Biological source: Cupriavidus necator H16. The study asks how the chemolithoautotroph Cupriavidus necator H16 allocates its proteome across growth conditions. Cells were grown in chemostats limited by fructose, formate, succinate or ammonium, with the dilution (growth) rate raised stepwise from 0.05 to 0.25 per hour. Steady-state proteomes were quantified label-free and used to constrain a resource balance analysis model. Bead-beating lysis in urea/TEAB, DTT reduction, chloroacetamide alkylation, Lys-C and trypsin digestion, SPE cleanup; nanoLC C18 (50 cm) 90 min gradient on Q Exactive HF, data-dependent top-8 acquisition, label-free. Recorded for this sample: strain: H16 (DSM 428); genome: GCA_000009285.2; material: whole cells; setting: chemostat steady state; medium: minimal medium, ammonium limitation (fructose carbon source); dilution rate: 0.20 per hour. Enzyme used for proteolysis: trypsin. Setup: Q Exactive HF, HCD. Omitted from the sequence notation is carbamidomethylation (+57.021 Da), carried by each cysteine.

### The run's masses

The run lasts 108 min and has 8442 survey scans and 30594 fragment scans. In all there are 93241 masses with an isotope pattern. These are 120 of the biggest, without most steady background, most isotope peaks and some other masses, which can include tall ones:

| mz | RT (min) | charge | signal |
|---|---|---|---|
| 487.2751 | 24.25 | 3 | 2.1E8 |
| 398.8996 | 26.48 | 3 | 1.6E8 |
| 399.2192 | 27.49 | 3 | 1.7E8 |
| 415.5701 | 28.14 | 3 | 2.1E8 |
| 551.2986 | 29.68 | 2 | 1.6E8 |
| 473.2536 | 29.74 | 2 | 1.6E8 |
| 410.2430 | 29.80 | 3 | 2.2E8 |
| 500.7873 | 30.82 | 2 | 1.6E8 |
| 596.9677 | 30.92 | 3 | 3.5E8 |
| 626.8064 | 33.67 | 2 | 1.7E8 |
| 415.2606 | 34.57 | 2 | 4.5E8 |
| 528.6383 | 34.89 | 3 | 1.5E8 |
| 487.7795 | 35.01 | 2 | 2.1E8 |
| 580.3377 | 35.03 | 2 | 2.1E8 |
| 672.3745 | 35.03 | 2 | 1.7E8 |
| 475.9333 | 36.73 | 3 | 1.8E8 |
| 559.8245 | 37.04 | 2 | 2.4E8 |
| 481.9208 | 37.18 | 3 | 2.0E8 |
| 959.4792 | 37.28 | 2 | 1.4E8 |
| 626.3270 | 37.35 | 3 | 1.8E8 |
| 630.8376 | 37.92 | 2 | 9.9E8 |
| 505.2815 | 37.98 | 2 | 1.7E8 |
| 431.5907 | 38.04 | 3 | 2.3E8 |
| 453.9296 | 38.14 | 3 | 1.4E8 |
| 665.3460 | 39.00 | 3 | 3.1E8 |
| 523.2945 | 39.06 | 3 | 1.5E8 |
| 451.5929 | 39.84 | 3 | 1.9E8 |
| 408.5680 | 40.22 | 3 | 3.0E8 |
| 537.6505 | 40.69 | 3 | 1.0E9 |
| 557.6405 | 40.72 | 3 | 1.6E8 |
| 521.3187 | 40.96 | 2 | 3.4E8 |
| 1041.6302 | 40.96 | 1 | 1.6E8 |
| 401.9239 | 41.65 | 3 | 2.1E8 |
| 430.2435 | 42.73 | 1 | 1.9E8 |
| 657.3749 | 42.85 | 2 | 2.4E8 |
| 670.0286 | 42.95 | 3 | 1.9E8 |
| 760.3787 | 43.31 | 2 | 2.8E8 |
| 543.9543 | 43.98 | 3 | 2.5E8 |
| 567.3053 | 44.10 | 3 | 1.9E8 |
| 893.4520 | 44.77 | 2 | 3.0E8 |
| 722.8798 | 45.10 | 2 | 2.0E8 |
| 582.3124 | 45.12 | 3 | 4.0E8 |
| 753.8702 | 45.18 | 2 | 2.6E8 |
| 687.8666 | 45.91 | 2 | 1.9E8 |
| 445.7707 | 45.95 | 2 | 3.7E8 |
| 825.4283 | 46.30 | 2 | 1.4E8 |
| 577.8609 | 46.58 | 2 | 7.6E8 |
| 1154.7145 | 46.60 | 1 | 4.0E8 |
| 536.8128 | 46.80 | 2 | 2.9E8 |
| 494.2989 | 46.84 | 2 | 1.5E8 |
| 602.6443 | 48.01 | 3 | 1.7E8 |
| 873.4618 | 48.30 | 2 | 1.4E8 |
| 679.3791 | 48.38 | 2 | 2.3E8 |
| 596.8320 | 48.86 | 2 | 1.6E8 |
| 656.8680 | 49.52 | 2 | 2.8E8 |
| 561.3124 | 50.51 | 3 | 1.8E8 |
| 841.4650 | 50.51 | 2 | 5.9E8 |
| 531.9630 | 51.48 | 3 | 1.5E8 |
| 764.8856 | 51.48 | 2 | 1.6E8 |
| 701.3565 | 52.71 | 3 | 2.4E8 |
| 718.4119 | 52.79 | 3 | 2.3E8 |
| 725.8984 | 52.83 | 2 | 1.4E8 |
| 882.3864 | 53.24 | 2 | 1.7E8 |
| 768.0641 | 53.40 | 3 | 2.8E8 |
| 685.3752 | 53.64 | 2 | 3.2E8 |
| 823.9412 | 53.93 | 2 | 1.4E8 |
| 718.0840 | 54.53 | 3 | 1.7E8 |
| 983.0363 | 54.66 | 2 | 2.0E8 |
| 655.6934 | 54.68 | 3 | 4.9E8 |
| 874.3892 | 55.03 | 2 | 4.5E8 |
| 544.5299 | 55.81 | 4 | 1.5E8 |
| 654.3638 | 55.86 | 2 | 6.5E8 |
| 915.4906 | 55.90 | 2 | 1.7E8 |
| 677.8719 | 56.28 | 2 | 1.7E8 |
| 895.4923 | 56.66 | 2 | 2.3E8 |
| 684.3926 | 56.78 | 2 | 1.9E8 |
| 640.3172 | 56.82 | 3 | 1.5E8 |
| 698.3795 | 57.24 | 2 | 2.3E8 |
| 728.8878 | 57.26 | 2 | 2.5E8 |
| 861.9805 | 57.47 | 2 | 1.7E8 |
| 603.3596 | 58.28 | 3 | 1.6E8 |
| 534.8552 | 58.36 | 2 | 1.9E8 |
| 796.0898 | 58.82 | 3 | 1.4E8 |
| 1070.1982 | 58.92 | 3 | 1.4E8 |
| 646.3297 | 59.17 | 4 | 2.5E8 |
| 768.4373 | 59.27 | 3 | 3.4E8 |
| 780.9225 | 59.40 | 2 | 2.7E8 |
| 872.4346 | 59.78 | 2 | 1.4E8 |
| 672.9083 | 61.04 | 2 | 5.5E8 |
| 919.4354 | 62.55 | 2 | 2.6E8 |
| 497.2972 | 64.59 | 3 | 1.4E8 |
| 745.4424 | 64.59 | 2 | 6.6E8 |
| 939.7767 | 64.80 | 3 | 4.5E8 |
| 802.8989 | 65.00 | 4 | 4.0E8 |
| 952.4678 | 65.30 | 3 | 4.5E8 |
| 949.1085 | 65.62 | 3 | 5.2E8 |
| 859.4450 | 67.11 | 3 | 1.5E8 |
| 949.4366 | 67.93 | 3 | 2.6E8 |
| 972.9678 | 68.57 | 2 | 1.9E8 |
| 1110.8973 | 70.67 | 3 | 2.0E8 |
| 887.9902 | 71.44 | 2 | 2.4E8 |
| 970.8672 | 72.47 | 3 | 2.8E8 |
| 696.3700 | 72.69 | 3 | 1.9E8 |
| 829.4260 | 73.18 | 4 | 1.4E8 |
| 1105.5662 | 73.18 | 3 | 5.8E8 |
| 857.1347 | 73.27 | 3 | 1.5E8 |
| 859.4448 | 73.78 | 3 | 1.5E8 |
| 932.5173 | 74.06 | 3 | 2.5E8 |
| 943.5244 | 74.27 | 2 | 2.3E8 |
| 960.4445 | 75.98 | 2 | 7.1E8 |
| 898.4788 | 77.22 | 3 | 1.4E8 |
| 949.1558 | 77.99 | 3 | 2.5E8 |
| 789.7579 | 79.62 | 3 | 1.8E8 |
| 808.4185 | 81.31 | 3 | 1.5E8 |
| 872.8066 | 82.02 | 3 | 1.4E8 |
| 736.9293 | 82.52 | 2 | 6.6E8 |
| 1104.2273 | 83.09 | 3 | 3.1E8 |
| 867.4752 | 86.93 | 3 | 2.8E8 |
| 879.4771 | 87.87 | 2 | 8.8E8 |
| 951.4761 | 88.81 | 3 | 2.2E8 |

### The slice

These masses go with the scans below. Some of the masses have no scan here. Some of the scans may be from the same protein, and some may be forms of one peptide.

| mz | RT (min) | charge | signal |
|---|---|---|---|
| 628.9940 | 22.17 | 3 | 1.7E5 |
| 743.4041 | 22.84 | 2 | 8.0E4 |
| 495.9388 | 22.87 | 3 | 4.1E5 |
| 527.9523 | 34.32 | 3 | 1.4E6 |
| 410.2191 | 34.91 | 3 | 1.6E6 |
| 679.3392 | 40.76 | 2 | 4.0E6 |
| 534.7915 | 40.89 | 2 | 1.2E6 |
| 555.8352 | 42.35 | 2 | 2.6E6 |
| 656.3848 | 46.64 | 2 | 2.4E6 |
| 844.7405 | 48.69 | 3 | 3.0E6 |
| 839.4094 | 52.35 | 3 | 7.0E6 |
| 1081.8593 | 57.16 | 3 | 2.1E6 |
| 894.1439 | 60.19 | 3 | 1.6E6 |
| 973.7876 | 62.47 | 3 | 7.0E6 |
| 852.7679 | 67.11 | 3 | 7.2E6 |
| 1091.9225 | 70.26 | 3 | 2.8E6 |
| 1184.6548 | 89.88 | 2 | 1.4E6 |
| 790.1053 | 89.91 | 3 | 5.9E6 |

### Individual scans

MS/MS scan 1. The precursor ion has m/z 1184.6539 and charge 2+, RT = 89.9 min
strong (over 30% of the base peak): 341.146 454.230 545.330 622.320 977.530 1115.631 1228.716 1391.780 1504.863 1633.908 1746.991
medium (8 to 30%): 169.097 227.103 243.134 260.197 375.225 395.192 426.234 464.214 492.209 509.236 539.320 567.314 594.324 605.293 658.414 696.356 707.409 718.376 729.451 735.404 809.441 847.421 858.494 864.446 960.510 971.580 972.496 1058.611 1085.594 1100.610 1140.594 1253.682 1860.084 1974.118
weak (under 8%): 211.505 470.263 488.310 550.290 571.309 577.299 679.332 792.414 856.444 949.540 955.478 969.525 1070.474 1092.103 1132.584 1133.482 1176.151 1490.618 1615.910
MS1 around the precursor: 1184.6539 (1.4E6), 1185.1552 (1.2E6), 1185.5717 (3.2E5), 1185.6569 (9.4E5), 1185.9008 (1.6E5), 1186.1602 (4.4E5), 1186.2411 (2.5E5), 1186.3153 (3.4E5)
Interpretation: PAPENILELYLGSLEALGLDLK, secure, 99%
From: Glycine--tRNA ligase alpha subunit (glyQ, Q0KE98)
Fragment annotation: [(1115.631, "y11"), (1391.780, "y13"), (1228.716, "y12"), (1746.991, "y16"), (1633.908, "y15"), (1504.863, "y14"), (545.330, "y5"), (622.320, "b6"), (454.230, "internal PENI"), (341.146, "internal PEN"), (977.530, "b9"), (729.451, "y7"), (696.356, "internal PENILE"), (864.446, "b8"), (260.197, "y2"), (509.236, "b5"), (605.293, "b6-NH3"), (658.414, "y6"), (1058.611, "y10"), (1140.594, "b10"), (735.404, "b7"), (567.314, "internal PENIL"), (858.494, "y8"), (492.209, "b5-NH3"), (227.103, "internal PE"), (395.192, "b4"), (594.324, "a6"), (375.225, "y3"), (847.421, "b8-NH3"), (169.097, "b2"), (718.376, "b7-NH3"), (1100.610, "y20^2"), (1974.118, "y18"), (243.134, "internal LE"), (1253.682, "b11"), (971.580, "y9"), (1860.084, "y17"), (707.409, "a7"), (960.510, "b9-NH3"), (1092.103, "y20-NH3^2"), (1615.910, "y15-H2O"), (470.263, "internal ENIL"), (488.310, "y4"), (949.540, "a9"), (1176.151, "precursor-NH3^2")]

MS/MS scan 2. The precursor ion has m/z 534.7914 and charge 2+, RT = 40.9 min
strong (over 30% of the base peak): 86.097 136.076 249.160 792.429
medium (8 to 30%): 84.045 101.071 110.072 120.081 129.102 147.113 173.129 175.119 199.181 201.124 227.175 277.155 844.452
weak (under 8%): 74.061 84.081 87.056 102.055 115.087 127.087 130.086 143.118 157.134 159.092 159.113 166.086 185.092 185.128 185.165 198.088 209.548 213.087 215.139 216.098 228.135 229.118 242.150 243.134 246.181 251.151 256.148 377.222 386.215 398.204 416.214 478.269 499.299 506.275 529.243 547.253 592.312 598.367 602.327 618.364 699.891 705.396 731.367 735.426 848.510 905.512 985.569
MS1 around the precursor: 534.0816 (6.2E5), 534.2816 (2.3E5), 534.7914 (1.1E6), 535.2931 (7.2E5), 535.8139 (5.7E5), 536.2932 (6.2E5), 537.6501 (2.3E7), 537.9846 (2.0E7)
Interpretation: YLSLNTMVK, secure, 99%
From: Glutathione-binding protein GsiB (gsiB, A0AAE5ZDG5)
Fragment annotation: [(136.076, "immonium Y"), (86.097, "immonium L/I"), (249.160, "a2"), (792.429, "y7"), (173.129, "internal LS-CO"), (147.113, "y1"), (201.124, "internal LS"), (277.155, "b2"), (129.102, "y1-H2O"), (84.081, "immonium K-NH3"), (130.086, "y1-NH3"), (74.061, "immonium T"), (246.181, "y2"), (416.214, "internal SLNT"), (905.512, "y8"), (592.312, "y5"), (705.396, "y6"), (228.135, "internal LN"), (87.056, "immonium N"), (377.222, "y3"), (216.098, "internal NT"), (478.269, "y4"), (198.088, "internal NT-H2O")]

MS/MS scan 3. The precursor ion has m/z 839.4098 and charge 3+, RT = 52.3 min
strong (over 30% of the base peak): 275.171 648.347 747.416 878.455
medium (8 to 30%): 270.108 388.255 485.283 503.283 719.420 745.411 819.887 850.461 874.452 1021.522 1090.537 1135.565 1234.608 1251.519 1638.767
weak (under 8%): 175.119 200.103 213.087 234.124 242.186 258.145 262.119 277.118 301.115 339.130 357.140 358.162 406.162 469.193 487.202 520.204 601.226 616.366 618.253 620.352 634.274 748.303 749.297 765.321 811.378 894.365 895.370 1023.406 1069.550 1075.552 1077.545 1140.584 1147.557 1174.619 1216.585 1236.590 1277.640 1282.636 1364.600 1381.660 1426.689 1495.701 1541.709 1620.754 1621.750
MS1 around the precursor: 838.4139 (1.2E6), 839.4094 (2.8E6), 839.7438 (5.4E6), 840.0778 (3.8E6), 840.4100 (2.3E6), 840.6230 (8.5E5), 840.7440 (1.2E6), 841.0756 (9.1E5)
Interpretation: RLSGAYVMPDGSFNFEEIDIKQ, secure, 99%
From: Glutathione-binding protein GsiB (gsiB, A0AAE5ZDG5)
Fragment annotation: [(878.455, "b8"), (747.416, "b7"), (275.171, "y2"), (648.347, "b6"), (850.461, "a8"), (719.420, "a7"), (1638.767, "y14"), (503.283, "y4"), (388.255, "y3"), (874.452, "y7"), (1135.565, "y9"), (819.887, "y14^2"), (745.411, "y6"), (270.108, "internal PDG"), (1090.537, "b10"), (1021.522, "y8"), (485.283, "b5"), (1216.585, "b12-H2O"), (616.366, "y5"), (213.087, "internal PD"), (242.186, "internal IK"), (1282.636, "y10"), (618.253, "internal PDGSFN"), (357.140, "internal PDGS"), (1381.660, "b13"), (1495.701, "b14"), (1147.557, "b11"), (262.119, "internal FN"), (1426.689, "y12"), (1621.750, "y14-NH3"), (811.378, "y14-NH3^2"), (1541.709, "y13"), (487.202, "internal EEID"), (620.352, "a6"), (258.145, "y2-NH3"), (1620.754, "y14-H2O"), (234.124, "internal FN-CO"), (520.204, "internal NFEE"), (406.162, "internal FEE"), (277.118, "internal FE"), (358.162, "internal EID")]

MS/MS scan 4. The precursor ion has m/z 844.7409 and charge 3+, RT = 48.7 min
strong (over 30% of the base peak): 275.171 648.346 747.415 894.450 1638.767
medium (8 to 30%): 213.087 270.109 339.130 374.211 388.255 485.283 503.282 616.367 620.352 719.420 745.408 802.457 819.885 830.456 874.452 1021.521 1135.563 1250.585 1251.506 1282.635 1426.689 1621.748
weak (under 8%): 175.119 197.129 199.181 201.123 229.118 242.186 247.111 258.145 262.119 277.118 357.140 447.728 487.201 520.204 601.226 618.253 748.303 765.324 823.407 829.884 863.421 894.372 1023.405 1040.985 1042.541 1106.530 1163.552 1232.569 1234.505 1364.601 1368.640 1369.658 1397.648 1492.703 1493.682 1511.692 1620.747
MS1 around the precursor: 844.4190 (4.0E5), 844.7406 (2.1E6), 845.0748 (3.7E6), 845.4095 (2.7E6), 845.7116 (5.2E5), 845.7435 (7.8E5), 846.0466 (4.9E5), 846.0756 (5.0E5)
Relative to scan 3, this peptide measures about 15.99 Da heavier. Shared peaks include scan 3's y6, y7, y8, y9, y10, y12, y14 and y14^2. Moved by the same mass: that scan's b8 to 894.450, b10 to 1106.530, b11 to 1163.552, b13 to 1397.648, b14 to 1511.692.
Interpretation: RLSGAYVM[Oxidation]PDGSFNFEEIDIKQ, secure, 99%
From: Glutathione-binding protein GsiB (gsiB, A0AAE5ZDG5)
Fragment annotation: [(894.450, "b8"), (747.415, "b7"), (648.346, "b6"), (275.171, "y2"), (1638.767, "y14"), (719.420, "a7"), (503.282, "y4"), (830.456, "b8-CH4SO"), (388.255, "y3"), (1135.563, "y9"), (485.283, "b5"), (1021.521, "y8"), (874.452, "y7"), (374.211, "b7^2"), (213.087, "internal PD"), (819.885, "y14^2"), (745.408, "y6"), (1426.689, "y12"), (270.109, "internal PDG"), (1282.635, "y10"), (1250.585, "b12"), (616.367, "y5"), (1621.748, "y14-NH3"), (620.352, "a6"), (1106.530, "b10"), (618.253, "internal PDGSFN"), (242.186, "internal IK"), (1369.658, "y11"), (829.884, "b15^2"), (357.140, "internal PDGS"), (262.119, "internal FN"), (1397.648, "b13"), (258.145, "y2-NH3"), (1232.569, "b12-H2O"), (1620.747, "y14-H2O"), (447.728, "b8^2"), (1511.692, "b14"), (520.204, "internal NFEE"), (823.407, "precursor-CH4SO^3"), (229.118, "internal ID"), (487.201, "internal EEID"), (1163.552, "b11"), (247.111, "internal VM[Oxidation]"), (201.123, "internal LS"), (1493.682, "b14-H2O"), (277.118, "internal FE")]

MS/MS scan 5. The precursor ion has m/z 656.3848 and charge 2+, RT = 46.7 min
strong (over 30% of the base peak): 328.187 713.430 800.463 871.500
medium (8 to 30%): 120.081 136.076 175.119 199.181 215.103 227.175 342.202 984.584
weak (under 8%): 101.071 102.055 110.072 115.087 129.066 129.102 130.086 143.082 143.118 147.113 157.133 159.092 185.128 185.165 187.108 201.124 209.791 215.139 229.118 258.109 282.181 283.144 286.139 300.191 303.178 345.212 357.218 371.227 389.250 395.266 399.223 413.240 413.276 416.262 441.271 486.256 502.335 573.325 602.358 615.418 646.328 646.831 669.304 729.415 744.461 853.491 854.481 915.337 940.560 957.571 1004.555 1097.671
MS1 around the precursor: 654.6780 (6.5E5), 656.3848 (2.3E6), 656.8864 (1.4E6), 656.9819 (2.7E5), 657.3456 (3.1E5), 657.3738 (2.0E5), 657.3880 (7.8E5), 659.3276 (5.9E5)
Interpretation: VDLIASPSIIQR, secure, 99%
From: Glutathione-binding protein GsiB (gsiB, A0AAE5ZDG5)
Fragment annotation: [(871.500, "y8"), (800.463, "y7"), (328.187, "b3"), (713.430, "y6"), (984.584, "y9"), (215.103, "b2"), (199.181, "internal LI-CO"), (175.119, "y1"), (342.202, "internal DLI"), (227.175, "internal LI"), (201.124, "internal SI"), (229.118, "internal DL"), (413.240, "internal DLIA"), (413.276, "a4"), (101.071, "immonium Q"), (441.271, "b4"), (300.191, "a3"), (185.128, "internal IA"), (853.491, "y8-H2O"), (1097.671, "y10"), (187.108, "a2"), (303.178, "y2"), (357.218, "y6^2"), (854.481, "y8-NH3"), (416.262, "y3"), (157.133, "internal IA-CO")]

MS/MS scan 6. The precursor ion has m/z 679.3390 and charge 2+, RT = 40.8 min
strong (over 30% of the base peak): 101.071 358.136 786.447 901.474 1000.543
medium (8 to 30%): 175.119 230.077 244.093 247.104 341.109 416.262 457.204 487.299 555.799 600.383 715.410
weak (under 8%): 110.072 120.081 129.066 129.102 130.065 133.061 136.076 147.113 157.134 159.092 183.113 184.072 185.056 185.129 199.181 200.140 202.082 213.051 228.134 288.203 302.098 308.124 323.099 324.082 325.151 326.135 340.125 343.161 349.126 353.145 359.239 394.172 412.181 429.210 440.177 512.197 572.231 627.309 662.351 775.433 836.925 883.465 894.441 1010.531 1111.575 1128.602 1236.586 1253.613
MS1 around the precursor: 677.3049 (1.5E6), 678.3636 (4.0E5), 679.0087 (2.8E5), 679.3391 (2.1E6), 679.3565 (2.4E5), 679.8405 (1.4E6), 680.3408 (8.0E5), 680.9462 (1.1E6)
Interpretation: NDQVDADIAGALR, secure, 99%
From: Glutathione-binding protein GsiB (gsiB, A0AAE5ZDG5)
Fragment annotation: [(901.474, "y9"), (358.136, "b3"), (1000.543, "y10"), (101.071, "immonium Q"), (786.447, "y8"), (487.299, "y5"), (600.383, "y6"), (230.077, "b2"), (715.410, "y7"), (416.262, "y4"), (341.109, "b3-NH3"), (244.093, "internal DQ"), (555.799, "y11-H2O^2"), (175.119, "y1"), (457.204, "b4"), (202.082, "a2"), (1128.602, "y11"), (340.125, "b3-H2O"), (200.140, "internal QV-CO"), (1111.575, "y11-NH3"), (288.203, "y2"), (343.161, "internal DQV"), (228.134, "internal QV"), (429.210, "a4"), (883.465, "y9-H2O"), (440.177, "b4-NH3"), (213.051, "b2-NH3"), (359.239, "y3"), (129.066, "internal AG"), (302.098, "internal DAD"), (572.231, "b5"), (157.134, "internal IA-CO"), (185.129, "internal IA")]

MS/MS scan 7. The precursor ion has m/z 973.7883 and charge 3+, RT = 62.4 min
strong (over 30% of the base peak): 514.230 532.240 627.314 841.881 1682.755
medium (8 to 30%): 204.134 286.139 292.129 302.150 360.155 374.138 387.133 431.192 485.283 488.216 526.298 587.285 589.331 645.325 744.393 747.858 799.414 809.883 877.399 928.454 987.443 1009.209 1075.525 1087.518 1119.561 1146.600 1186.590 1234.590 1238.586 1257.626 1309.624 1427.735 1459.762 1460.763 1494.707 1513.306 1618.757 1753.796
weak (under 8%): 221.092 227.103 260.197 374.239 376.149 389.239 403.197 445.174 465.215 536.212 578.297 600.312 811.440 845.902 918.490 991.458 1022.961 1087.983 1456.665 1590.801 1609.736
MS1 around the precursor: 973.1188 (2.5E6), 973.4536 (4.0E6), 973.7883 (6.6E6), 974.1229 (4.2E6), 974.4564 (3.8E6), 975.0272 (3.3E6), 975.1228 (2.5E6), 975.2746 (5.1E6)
Interpretation: DAVMAVSSTFTSLDPYDSNDTLSQAVGK, probable, 90%
From: Glutathione-binding protein GsiB (gsiB, A0AAE5ZDG5)
Fragment annotation: [(1494.707, "y14"), (488.216, "b5"), (204.134, "y2"), (747.858, "y14^2"), (286.139, "b3"), (1234.590, "y12"), (587.285, "b6"), (589.331, "y6"), (1119.561, "y11"), (1609.736, "y15"), (918.490, "y9"), (374.239, "y4"), (991.458, "b10-H2O")]

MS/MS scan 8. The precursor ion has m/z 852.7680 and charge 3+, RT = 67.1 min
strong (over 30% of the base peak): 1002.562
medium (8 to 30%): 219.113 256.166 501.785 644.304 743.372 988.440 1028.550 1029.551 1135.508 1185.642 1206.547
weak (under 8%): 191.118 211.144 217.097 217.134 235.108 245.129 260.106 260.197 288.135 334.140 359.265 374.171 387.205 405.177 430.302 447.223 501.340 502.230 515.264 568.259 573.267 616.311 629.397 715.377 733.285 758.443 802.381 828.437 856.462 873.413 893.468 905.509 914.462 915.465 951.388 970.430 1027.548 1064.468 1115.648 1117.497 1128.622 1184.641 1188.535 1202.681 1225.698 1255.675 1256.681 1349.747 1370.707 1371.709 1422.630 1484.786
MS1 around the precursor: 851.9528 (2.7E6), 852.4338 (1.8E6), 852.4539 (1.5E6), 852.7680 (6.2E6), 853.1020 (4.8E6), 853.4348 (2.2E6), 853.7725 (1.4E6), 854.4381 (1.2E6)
Interpretation: AAIMQTGEADFAFSIPFEQAAVLK at M+1, secure, 99%
From: Glutathione-binding protein GsiB (gsiB, A0AAE5ZDG5)
Fragment annotation: [(1002.562, "y9"), (501.785, "y9^2"), (988.440, "b10"), (644.304, "internal PFEQAA"), (1135.508, "b11"), (1206.547, "b12"), (256.166, "b3"), (219.113, "internal FA"), (1185.642, "y11-NH3"), (758.443, "y7"), (905.509, "y8"), (1202.681, "y11"), (217.134, "internal PF-CO"), (502.230, "internal PFEQ"), (616.311, "b6"), (374.171, "internal PFE"), (573.267, "internal PFEQA"), (217.097, "internal FS-H2O"), (191.118, "internal FA-CO"), (260.197, "y2"), (245.129, "internal PF"), (1188.535, "b12-H2O"), (1422.630, "b14-H2O"), (334.140, "internal ADF"), (430.302, "y4"), (1115.648, "y10"), (802.381, "b8"), (515.264, "b5"), (501.340, "y5"), (387.205, "b4"), (629.397, "y6"), (873.413, "b9"), (1349.747, "y12"), (1117.497, "b11-H2O"), (359.265, "y3"), (405.177, "internal FEQ"), (260.106, "internal MQ"), (235.108, "internal FS"), (211.144, "internal IP"), (970.430, "b10-H2O")]

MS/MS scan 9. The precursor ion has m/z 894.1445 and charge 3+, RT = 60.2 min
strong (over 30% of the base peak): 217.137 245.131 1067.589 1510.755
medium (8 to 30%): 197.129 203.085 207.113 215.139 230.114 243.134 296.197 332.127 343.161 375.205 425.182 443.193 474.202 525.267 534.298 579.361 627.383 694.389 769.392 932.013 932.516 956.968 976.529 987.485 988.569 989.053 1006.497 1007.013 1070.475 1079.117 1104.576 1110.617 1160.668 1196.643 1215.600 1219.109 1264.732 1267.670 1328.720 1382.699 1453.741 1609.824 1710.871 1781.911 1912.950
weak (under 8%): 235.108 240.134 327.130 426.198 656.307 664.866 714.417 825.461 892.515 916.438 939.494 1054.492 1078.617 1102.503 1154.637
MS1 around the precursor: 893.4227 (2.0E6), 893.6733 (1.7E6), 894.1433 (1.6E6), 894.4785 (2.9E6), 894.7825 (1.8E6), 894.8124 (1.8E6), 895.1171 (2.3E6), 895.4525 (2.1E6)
Interpretation: EPFSPFINVLAHPSAVM[Oxidation]ISPAALQK, probable, 90%
From: Glutathione-binding protein GsiB (gsiB, A0AAE5ZDG5)
Fragment annotation: [(1328.720, "y13"), (1110.617, "y21^2"), (1267.670, "b24^2"), (932.516, "y18^2 iso1"), (1079.117, "y21-CH4SO^2 iso1"), (932.013, "y18^2"), (443.193, "b4-H2O"), (1264.732, "y13-CH4SO"), (627.383, "y6"), (714.417, "y7"), (1078.617, "y21-CH4SO^2"), (664.866, "y13^2"), (825.461, "y16^2")]

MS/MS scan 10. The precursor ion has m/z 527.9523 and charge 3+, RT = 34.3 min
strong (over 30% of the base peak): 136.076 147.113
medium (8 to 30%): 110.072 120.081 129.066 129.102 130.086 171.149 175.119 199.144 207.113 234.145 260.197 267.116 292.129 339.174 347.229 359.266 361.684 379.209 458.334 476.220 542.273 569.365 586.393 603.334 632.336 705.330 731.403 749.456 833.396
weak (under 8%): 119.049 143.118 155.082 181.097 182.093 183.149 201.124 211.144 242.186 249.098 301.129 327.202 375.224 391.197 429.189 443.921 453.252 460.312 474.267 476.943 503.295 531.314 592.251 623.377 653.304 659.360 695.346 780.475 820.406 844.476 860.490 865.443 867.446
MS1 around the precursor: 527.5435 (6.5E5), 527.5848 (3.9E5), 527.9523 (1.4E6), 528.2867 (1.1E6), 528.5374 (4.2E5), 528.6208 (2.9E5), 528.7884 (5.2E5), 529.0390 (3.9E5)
Interpretation: LQHYYQYQVVLK, secure, 99%
From: Glycine--tRNA ligase alpha subunit (glyQ, Q0KE98)
Fragment annotation: [(136.076, "immonium Y"), (147.113, "y1"), (260.197, "y2"), (129.102, "y1-H2O"), (110.072, "immonium H"), (749.456, "y6"), (458.334, "y4"), (379.209, "b3"), (130.086, "y1-NH3"), (586.393, "y5"), (359.266, "y3"), (171.149, "internal VV-CO"), (292.129, "internal YQ"), (833.396, "b6"), (542.273, "b4"), (705.330, "b5"), (569.365, "y5-NH3"), (199.144, "internal VV"), (391.197, "internal YQV"), (301.129, "internal HY"), (860.490, "y7-NH3"), (327.202, "internal QVV"), (592.251, "internal QHYY"), (242.186, "y2-H2O"), (429.189, "internal QHY")]

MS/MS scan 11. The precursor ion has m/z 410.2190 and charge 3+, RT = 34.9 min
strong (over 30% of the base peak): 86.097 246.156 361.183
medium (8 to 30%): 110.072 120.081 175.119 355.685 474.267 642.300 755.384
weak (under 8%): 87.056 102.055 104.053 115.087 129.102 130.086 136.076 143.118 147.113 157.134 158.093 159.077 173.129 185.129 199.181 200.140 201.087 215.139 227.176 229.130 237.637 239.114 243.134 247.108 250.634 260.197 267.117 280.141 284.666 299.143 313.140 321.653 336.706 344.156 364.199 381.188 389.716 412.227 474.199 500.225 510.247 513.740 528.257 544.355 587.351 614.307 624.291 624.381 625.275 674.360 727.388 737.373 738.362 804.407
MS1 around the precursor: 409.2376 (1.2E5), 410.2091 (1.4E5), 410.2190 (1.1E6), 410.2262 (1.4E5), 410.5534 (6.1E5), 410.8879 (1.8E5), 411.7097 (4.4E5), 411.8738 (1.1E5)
Interpretation: AAHTFNLLDAR, secure, 99%
From: Glycine--tRNA ligase alpha subunit (glyQ, Q0KE98)
Fragment annotation: [(86.097, "immonium L/I"), (246.156, "y2"), (361.183, "y3"), (474.267, "y4"), (642.300, "b6"), (120.081, "immonium F"), (175.119, "y1"), (110.072, "immonium H"), (755.384, "b7"), (199.181, "internal LL-CO"), (280.141, "b3"), (587.351, "y5"), (158.093, "y1-NH3"), (381.188, "b4"), (510.247, "b5-H2O"), (87.056, "immonium N"), (528.257, "b5"), (624.291, "b6-H2O"), (313.140, "b6-NH3^2"), (614.307, "a6"), (239.114, "internal HT"), (229.130, "y2-NH3"), (321.653, "b6^2"), (727.388, "a7"), (344.156, "y3-NH3"), (737.373, "b7-H2O"), (237.637, "y4^2"), (738.362, "b7-NH3"), (115.087, "a2"), (625.275, "b6-NH3"), (227.176, "internal LL"), (500.225, "internal HTFN")]

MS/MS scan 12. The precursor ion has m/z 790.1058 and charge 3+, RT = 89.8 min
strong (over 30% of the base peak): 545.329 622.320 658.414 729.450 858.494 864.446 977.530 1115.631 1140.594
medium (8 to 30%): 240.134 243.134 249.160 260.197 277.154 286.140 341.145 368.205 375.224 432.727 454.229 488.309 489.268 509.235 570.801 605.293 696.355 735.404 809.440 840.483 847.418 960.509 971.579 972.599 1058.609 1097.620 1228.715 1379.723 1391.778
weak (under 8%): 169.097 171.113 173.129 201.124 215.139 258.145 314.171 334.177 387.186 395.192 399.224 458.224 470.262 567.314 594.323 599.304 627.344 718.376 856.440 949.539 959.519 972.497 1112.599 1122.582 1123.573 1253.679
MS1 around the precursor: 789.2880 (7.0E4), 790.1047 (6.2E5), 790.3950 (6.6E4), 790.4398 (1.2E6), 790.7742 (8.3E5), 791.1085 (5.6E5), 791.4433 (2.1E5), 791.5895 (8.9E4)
Same neutral mass as scan 1, in a different charge state and at about the same time. Recurring here: scan 1's y6, y7, y8, y9, y10, y11, y12 and y13.
Interpretation: PAPENILELYLGSLEALGLDLK, secure, 99%
From: Glycine--tRNA ligase alpha subunit (glyQ, Q0KE98)
Fragment annotation: [(1115.631, "y11"), (864.446, "b8"), (977.530, "b9"), (545.329, "y5"), (858.494, "y8"), (1140.594, "b10"), (729.450, "y7"), (622.320, "b6"), (658.414, "y6"), (1058.609, "y10"), (1228.715, "y12"), (260.197, "y2"), (375.224, "y3"), (971.579, "y9"), (735.404, "b7"), (243.134, "internal LE"), (696.355, "internal PENILE"), (488.309, "y4"), (847.418, "b8-NH3"), (240.134, "internal LGS-H2O"), (1097.620, "y11-H2O"), (960.509, "b9-NH3"), (509.235, "b5"), (249.160, "internal LY-CO"), (277.154, "internal LY"), (286.140, "internal GLD"), (1379.723, "b13-H2O"), (454.229, "internal PENI"), (840.483, "y8-H2O"), (1391.778, "y13"), (605.293, "b6-NH3"), (341.145, "internal PEN"), (399.224, "internal LGLD"), (201.124, "internal SL"), (470.262, "internal ENIL"), (395.192, "b4"), (173.129, "internal SL-CO"), (718.376, "b7-NH3"), (1253.679, "b11"), (258.145, "internal LGS"), (1123.573, "b10-NH3"), (567.314, "internal PENIL"), (169.097, "b2"), (334.177, "internal YLG"), (949.539, "a9"), (314.171, "internal LEA"), (387.186, "internal GSLE"), (1122.582, "b10-H2O"), (594.323, "a6"), (171.113, "internal LG"), (215.139, "internal LE-CO"), (959.519, "b9-H2O"), (1112.599, "a10")]

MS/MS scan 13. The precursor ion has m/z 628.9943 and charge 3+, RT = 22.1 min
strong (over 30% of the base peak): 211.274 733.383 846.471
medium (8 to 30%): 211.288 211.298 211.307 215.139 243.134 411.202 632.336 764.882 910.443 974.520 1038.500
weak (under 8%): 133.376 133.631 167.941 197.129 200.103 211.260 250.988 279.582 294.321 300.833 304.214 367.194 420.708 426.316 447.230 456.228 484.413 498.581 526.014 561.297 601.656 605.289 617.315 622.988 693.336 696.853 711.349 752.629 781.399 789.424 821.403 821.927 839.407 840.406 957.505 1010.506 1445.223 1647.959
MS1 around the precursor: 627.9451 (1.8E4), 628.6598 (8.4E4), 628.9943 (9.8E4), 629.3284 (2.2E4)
Interpretation: EILHAM[Oxidation]QAQITAEREK at M+1, secure, 99%
From: Membrane protease subunits, stomatin/prohibitin homologs (H16_A2036, Q0KA35)
Fragment annotation: [(733.383, "y6"), (846.471, "y7"), (215.139, "a2"), (1038.500, "b9"), (632.336, "y5"), (974.520, "y8"), (764.882, "y13^2"), (243.134, "b2"), (910.443, "b8"), (411.202, "b7-H2O^2"), (840.406, "b7 iso1"), (622.988, "precursor-NH3^3"), (839.407, "b7"), (367.194, "y6^2"), (957.505, "y8-NH3"), (711.349, "b6"), (821.403, "b7-H2O"), (693.336, "b6-H2O"), (561.297, "y4"), (1010.506, "a9"), (200.103, "internal QA")]

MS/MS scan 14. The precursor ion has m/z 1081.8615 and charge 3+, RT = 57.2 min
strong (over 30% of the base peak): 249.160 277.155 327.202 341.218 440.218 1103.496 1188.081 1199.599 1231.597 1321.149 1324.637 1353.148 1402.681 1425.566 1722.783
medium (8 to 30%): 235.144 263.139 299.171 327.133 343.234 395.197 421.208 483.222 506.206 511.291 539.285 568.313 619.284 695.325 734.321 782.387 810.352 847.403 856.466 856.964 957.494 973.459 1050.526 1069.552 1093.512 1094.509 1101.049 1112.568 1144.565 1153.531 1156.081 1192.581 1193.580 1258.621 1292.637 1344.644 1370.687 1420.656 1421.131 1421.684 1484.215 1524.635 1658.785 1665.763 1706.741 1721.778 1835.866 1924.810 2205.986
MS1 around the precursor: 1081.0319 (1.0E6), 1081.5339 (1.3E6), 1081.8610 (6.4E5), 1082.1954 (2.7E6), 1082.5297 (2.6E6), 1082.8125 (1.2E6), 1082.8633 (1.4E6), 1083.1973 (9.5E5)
Interpretation: IYYVGWSSSTGESDWALRPLLASESM[Oxidation]PPK, probable, 90%
From: Glutathione-binding protein GsiB (gsiB, A0AAE5ZDG5)
Fragment annotation: [(277.155, "b2"), (1353.148, "y25^2"), (1231.597, "y23^2"), (440.218, "b3"), (341.218, "y3"), (249.160, "a2"), (1321.149, "y25-CH4SO^2"), (1188.081, "y22^2"), (1324.637, "y24^2"), (1199.599, "y23-CH4SO^2"), (1402.681, "y26^2"), (1144.565, "y21^2"), (1050.526, "y19^2"), (235.144, "internal YV-CO"), (1101.049, "y20^2"), (1370.687, "y26-CH4SO^2"), (1156.081, "y22-CH4SO^2"), (856.964, "y15^2 iso1"), (1292.637, "y24-CH4SO^2"), (1344.644, "y25-NH3^2"), (1484.215, "y27^2"), (957.494, "y17^2"), (856.466, "y15^2"), (511.291, "a4"), (327.133, "internal YY"), (1112.568, "y21-CH4SO^2"), (539.285, "b4"), (483.222, "internal YYVG"), (263.139, "internal YV"), (782.387, "b6")]
Likely also present: VVQLGDEVEVM[Oxidation]VLDIDEDK, charge 2, m/z 1081.03; its peaks: b3 327.202, y4 506.206, y6 734.321, y7 847.403, y9 1093.512, y10 1192.581, y15 1721.778

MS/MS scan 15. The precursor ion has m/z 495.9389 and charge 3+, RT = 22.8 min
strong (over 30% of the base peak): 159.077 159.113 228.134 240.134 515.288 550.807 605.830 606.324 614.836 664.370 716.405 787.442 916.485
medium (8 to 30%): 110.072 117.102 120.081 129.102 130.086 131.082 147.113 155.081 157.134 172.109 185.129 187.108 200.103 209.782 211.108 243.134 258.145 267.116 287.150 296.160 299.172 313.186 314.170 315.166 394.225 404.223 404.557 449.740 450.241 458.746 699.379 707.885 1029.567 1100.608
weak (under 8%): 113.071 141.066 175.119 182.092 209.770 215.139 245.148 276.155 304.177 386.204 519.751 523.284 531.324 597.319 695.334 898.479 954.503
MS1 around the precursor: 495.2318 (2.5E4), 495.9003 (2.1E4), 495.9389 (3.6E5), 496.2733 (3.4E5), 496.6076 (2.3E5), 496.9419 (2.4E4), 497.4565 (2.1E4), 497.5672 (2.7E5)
Interpretation: ASVQALEAGQRVEK, secure, 99%
From: Glutathione-binding protein GsiB (gsiB, A0AAE5ZDG5)
Fragment annotation: [(550.807, "y10^2"), (606.324, "y11-NH3^2"), (614.836, "y11^2"), (916.485, "y8"), (787.442, "y7"), (240.134, "b3-H2O"), (605.830, "b12^2"), (716.405, "y6"), (515.288, "y9^2"), (159.113, "internal SV-CO"), (159.077, "b2"), (228.134, "internal VQ"), (664.370, "y12^2"), (131.082, "a2"), (458.746, "y8^2"), (394.225, "y7^2"), (147.113, "y1"), (1029.567, "y9"), (707.885, "y13^2"), (129.102, "y1-H2O"), (1100.608, "y10"), (157.134, "internal AL-CO"), (200.103, "internal QA"), (130.086, "y1-NH3"), (299.172, "internal VQA"), (187.108, "internal SV"), (185.129, "internal AL"), (172.109, "internal QA-CO"), (243.134, "internal LE"), (313.186, "internal QAL"), (314.170, "internal ALE"), (296.160, "internal ALE-H2O"), (315.166, "internal SVQ"), (258.145, "b3"), (450.241, "y8-H2O^2 iso1"), (449.740, "y8-H2O^2"), (386.204, "b4"), (531.324, "y4"), (141.066, "b2-H2O"), (276.155, "y2"), (898.479, "y8-H2O"), (215.139, "internal LE-CO"), (597.319, "b12-NH3^2")]

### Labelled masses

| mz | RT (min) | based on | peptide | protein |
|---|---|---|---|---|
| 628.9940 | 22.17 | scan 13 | EILHAM[Oxidation]QAQITAEREK at M+1 | Membrane protease subunits, stomatin/prohibitin homologs (Q0KA35) |
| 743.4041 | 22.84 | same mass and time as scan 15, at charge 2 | ASVQALEAGQRVEK | gsiB |
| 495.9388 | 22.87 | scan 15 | ASVQALEAGQRVEK | gsiB |
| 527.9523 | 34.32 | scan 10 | LQHYYQYQVVLK | glyQ |
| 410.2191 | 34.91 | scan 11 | AAHTFNLLDAR | glyQ |
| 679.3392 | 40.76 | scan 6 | NDQVDADIAGALR | gsiB |
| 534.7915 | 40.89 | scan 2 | YLSLNTMVK | gsiB |
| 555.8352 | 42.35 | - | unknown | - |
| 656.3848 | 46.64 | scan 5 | VDLIASPSIIQR | gsiB |
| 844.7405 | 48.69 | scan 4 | RLSGAYVM[Oxidation]PDGSFNFEEIDIKQ | gsiB |
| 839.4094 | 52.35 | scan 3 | RLSGAYVMPDGSFNFEEIDIKQ | gsiB |
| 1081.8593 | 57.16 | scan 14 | IYYVGWSSSTGESDWALRPLLASESM[Oxidation]PPK | gsiB |
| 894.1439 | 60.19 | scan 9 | EPFSPFINVLAHPSAVM[Oxidation]ISPAALQK | gsiB |
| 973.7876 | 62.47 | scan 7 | DAVMAVSSTFTSLDPYDSNDTLSQAVGK | gsiB |
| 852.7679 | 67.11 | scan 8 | AAIMQTGEADFAFSIPFEQAAVLK at M+1 | gsiB |
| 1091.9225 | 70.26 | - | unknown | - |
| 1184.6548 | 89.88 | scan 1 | PAPENILELYLGSLEALGLDLK | glyQ |
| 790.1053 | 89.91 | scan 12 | PAPENILELYLGSLEALGLDLK | glyQ |

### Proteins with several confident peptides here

- Scans 1, 10, 11 and 12: 3 peptides of Glycine--tRNA ligase alpha subunit (glyQ, Q0KE98). These scans cover residues 99-132 and 287-297 of its 342 residues.
- Scans 2, 3, 4, 5, 6, 7, 8, 9, 14 and 15: 9 peptides of Glutathione-binding protein GsiB (gsiB, A0AAE5ZDG5). These scans cover residues 33-60, 153-177, 234-257, 262-282, 382-395, 409-437, 446-458 and 497-518 of its 518 residues.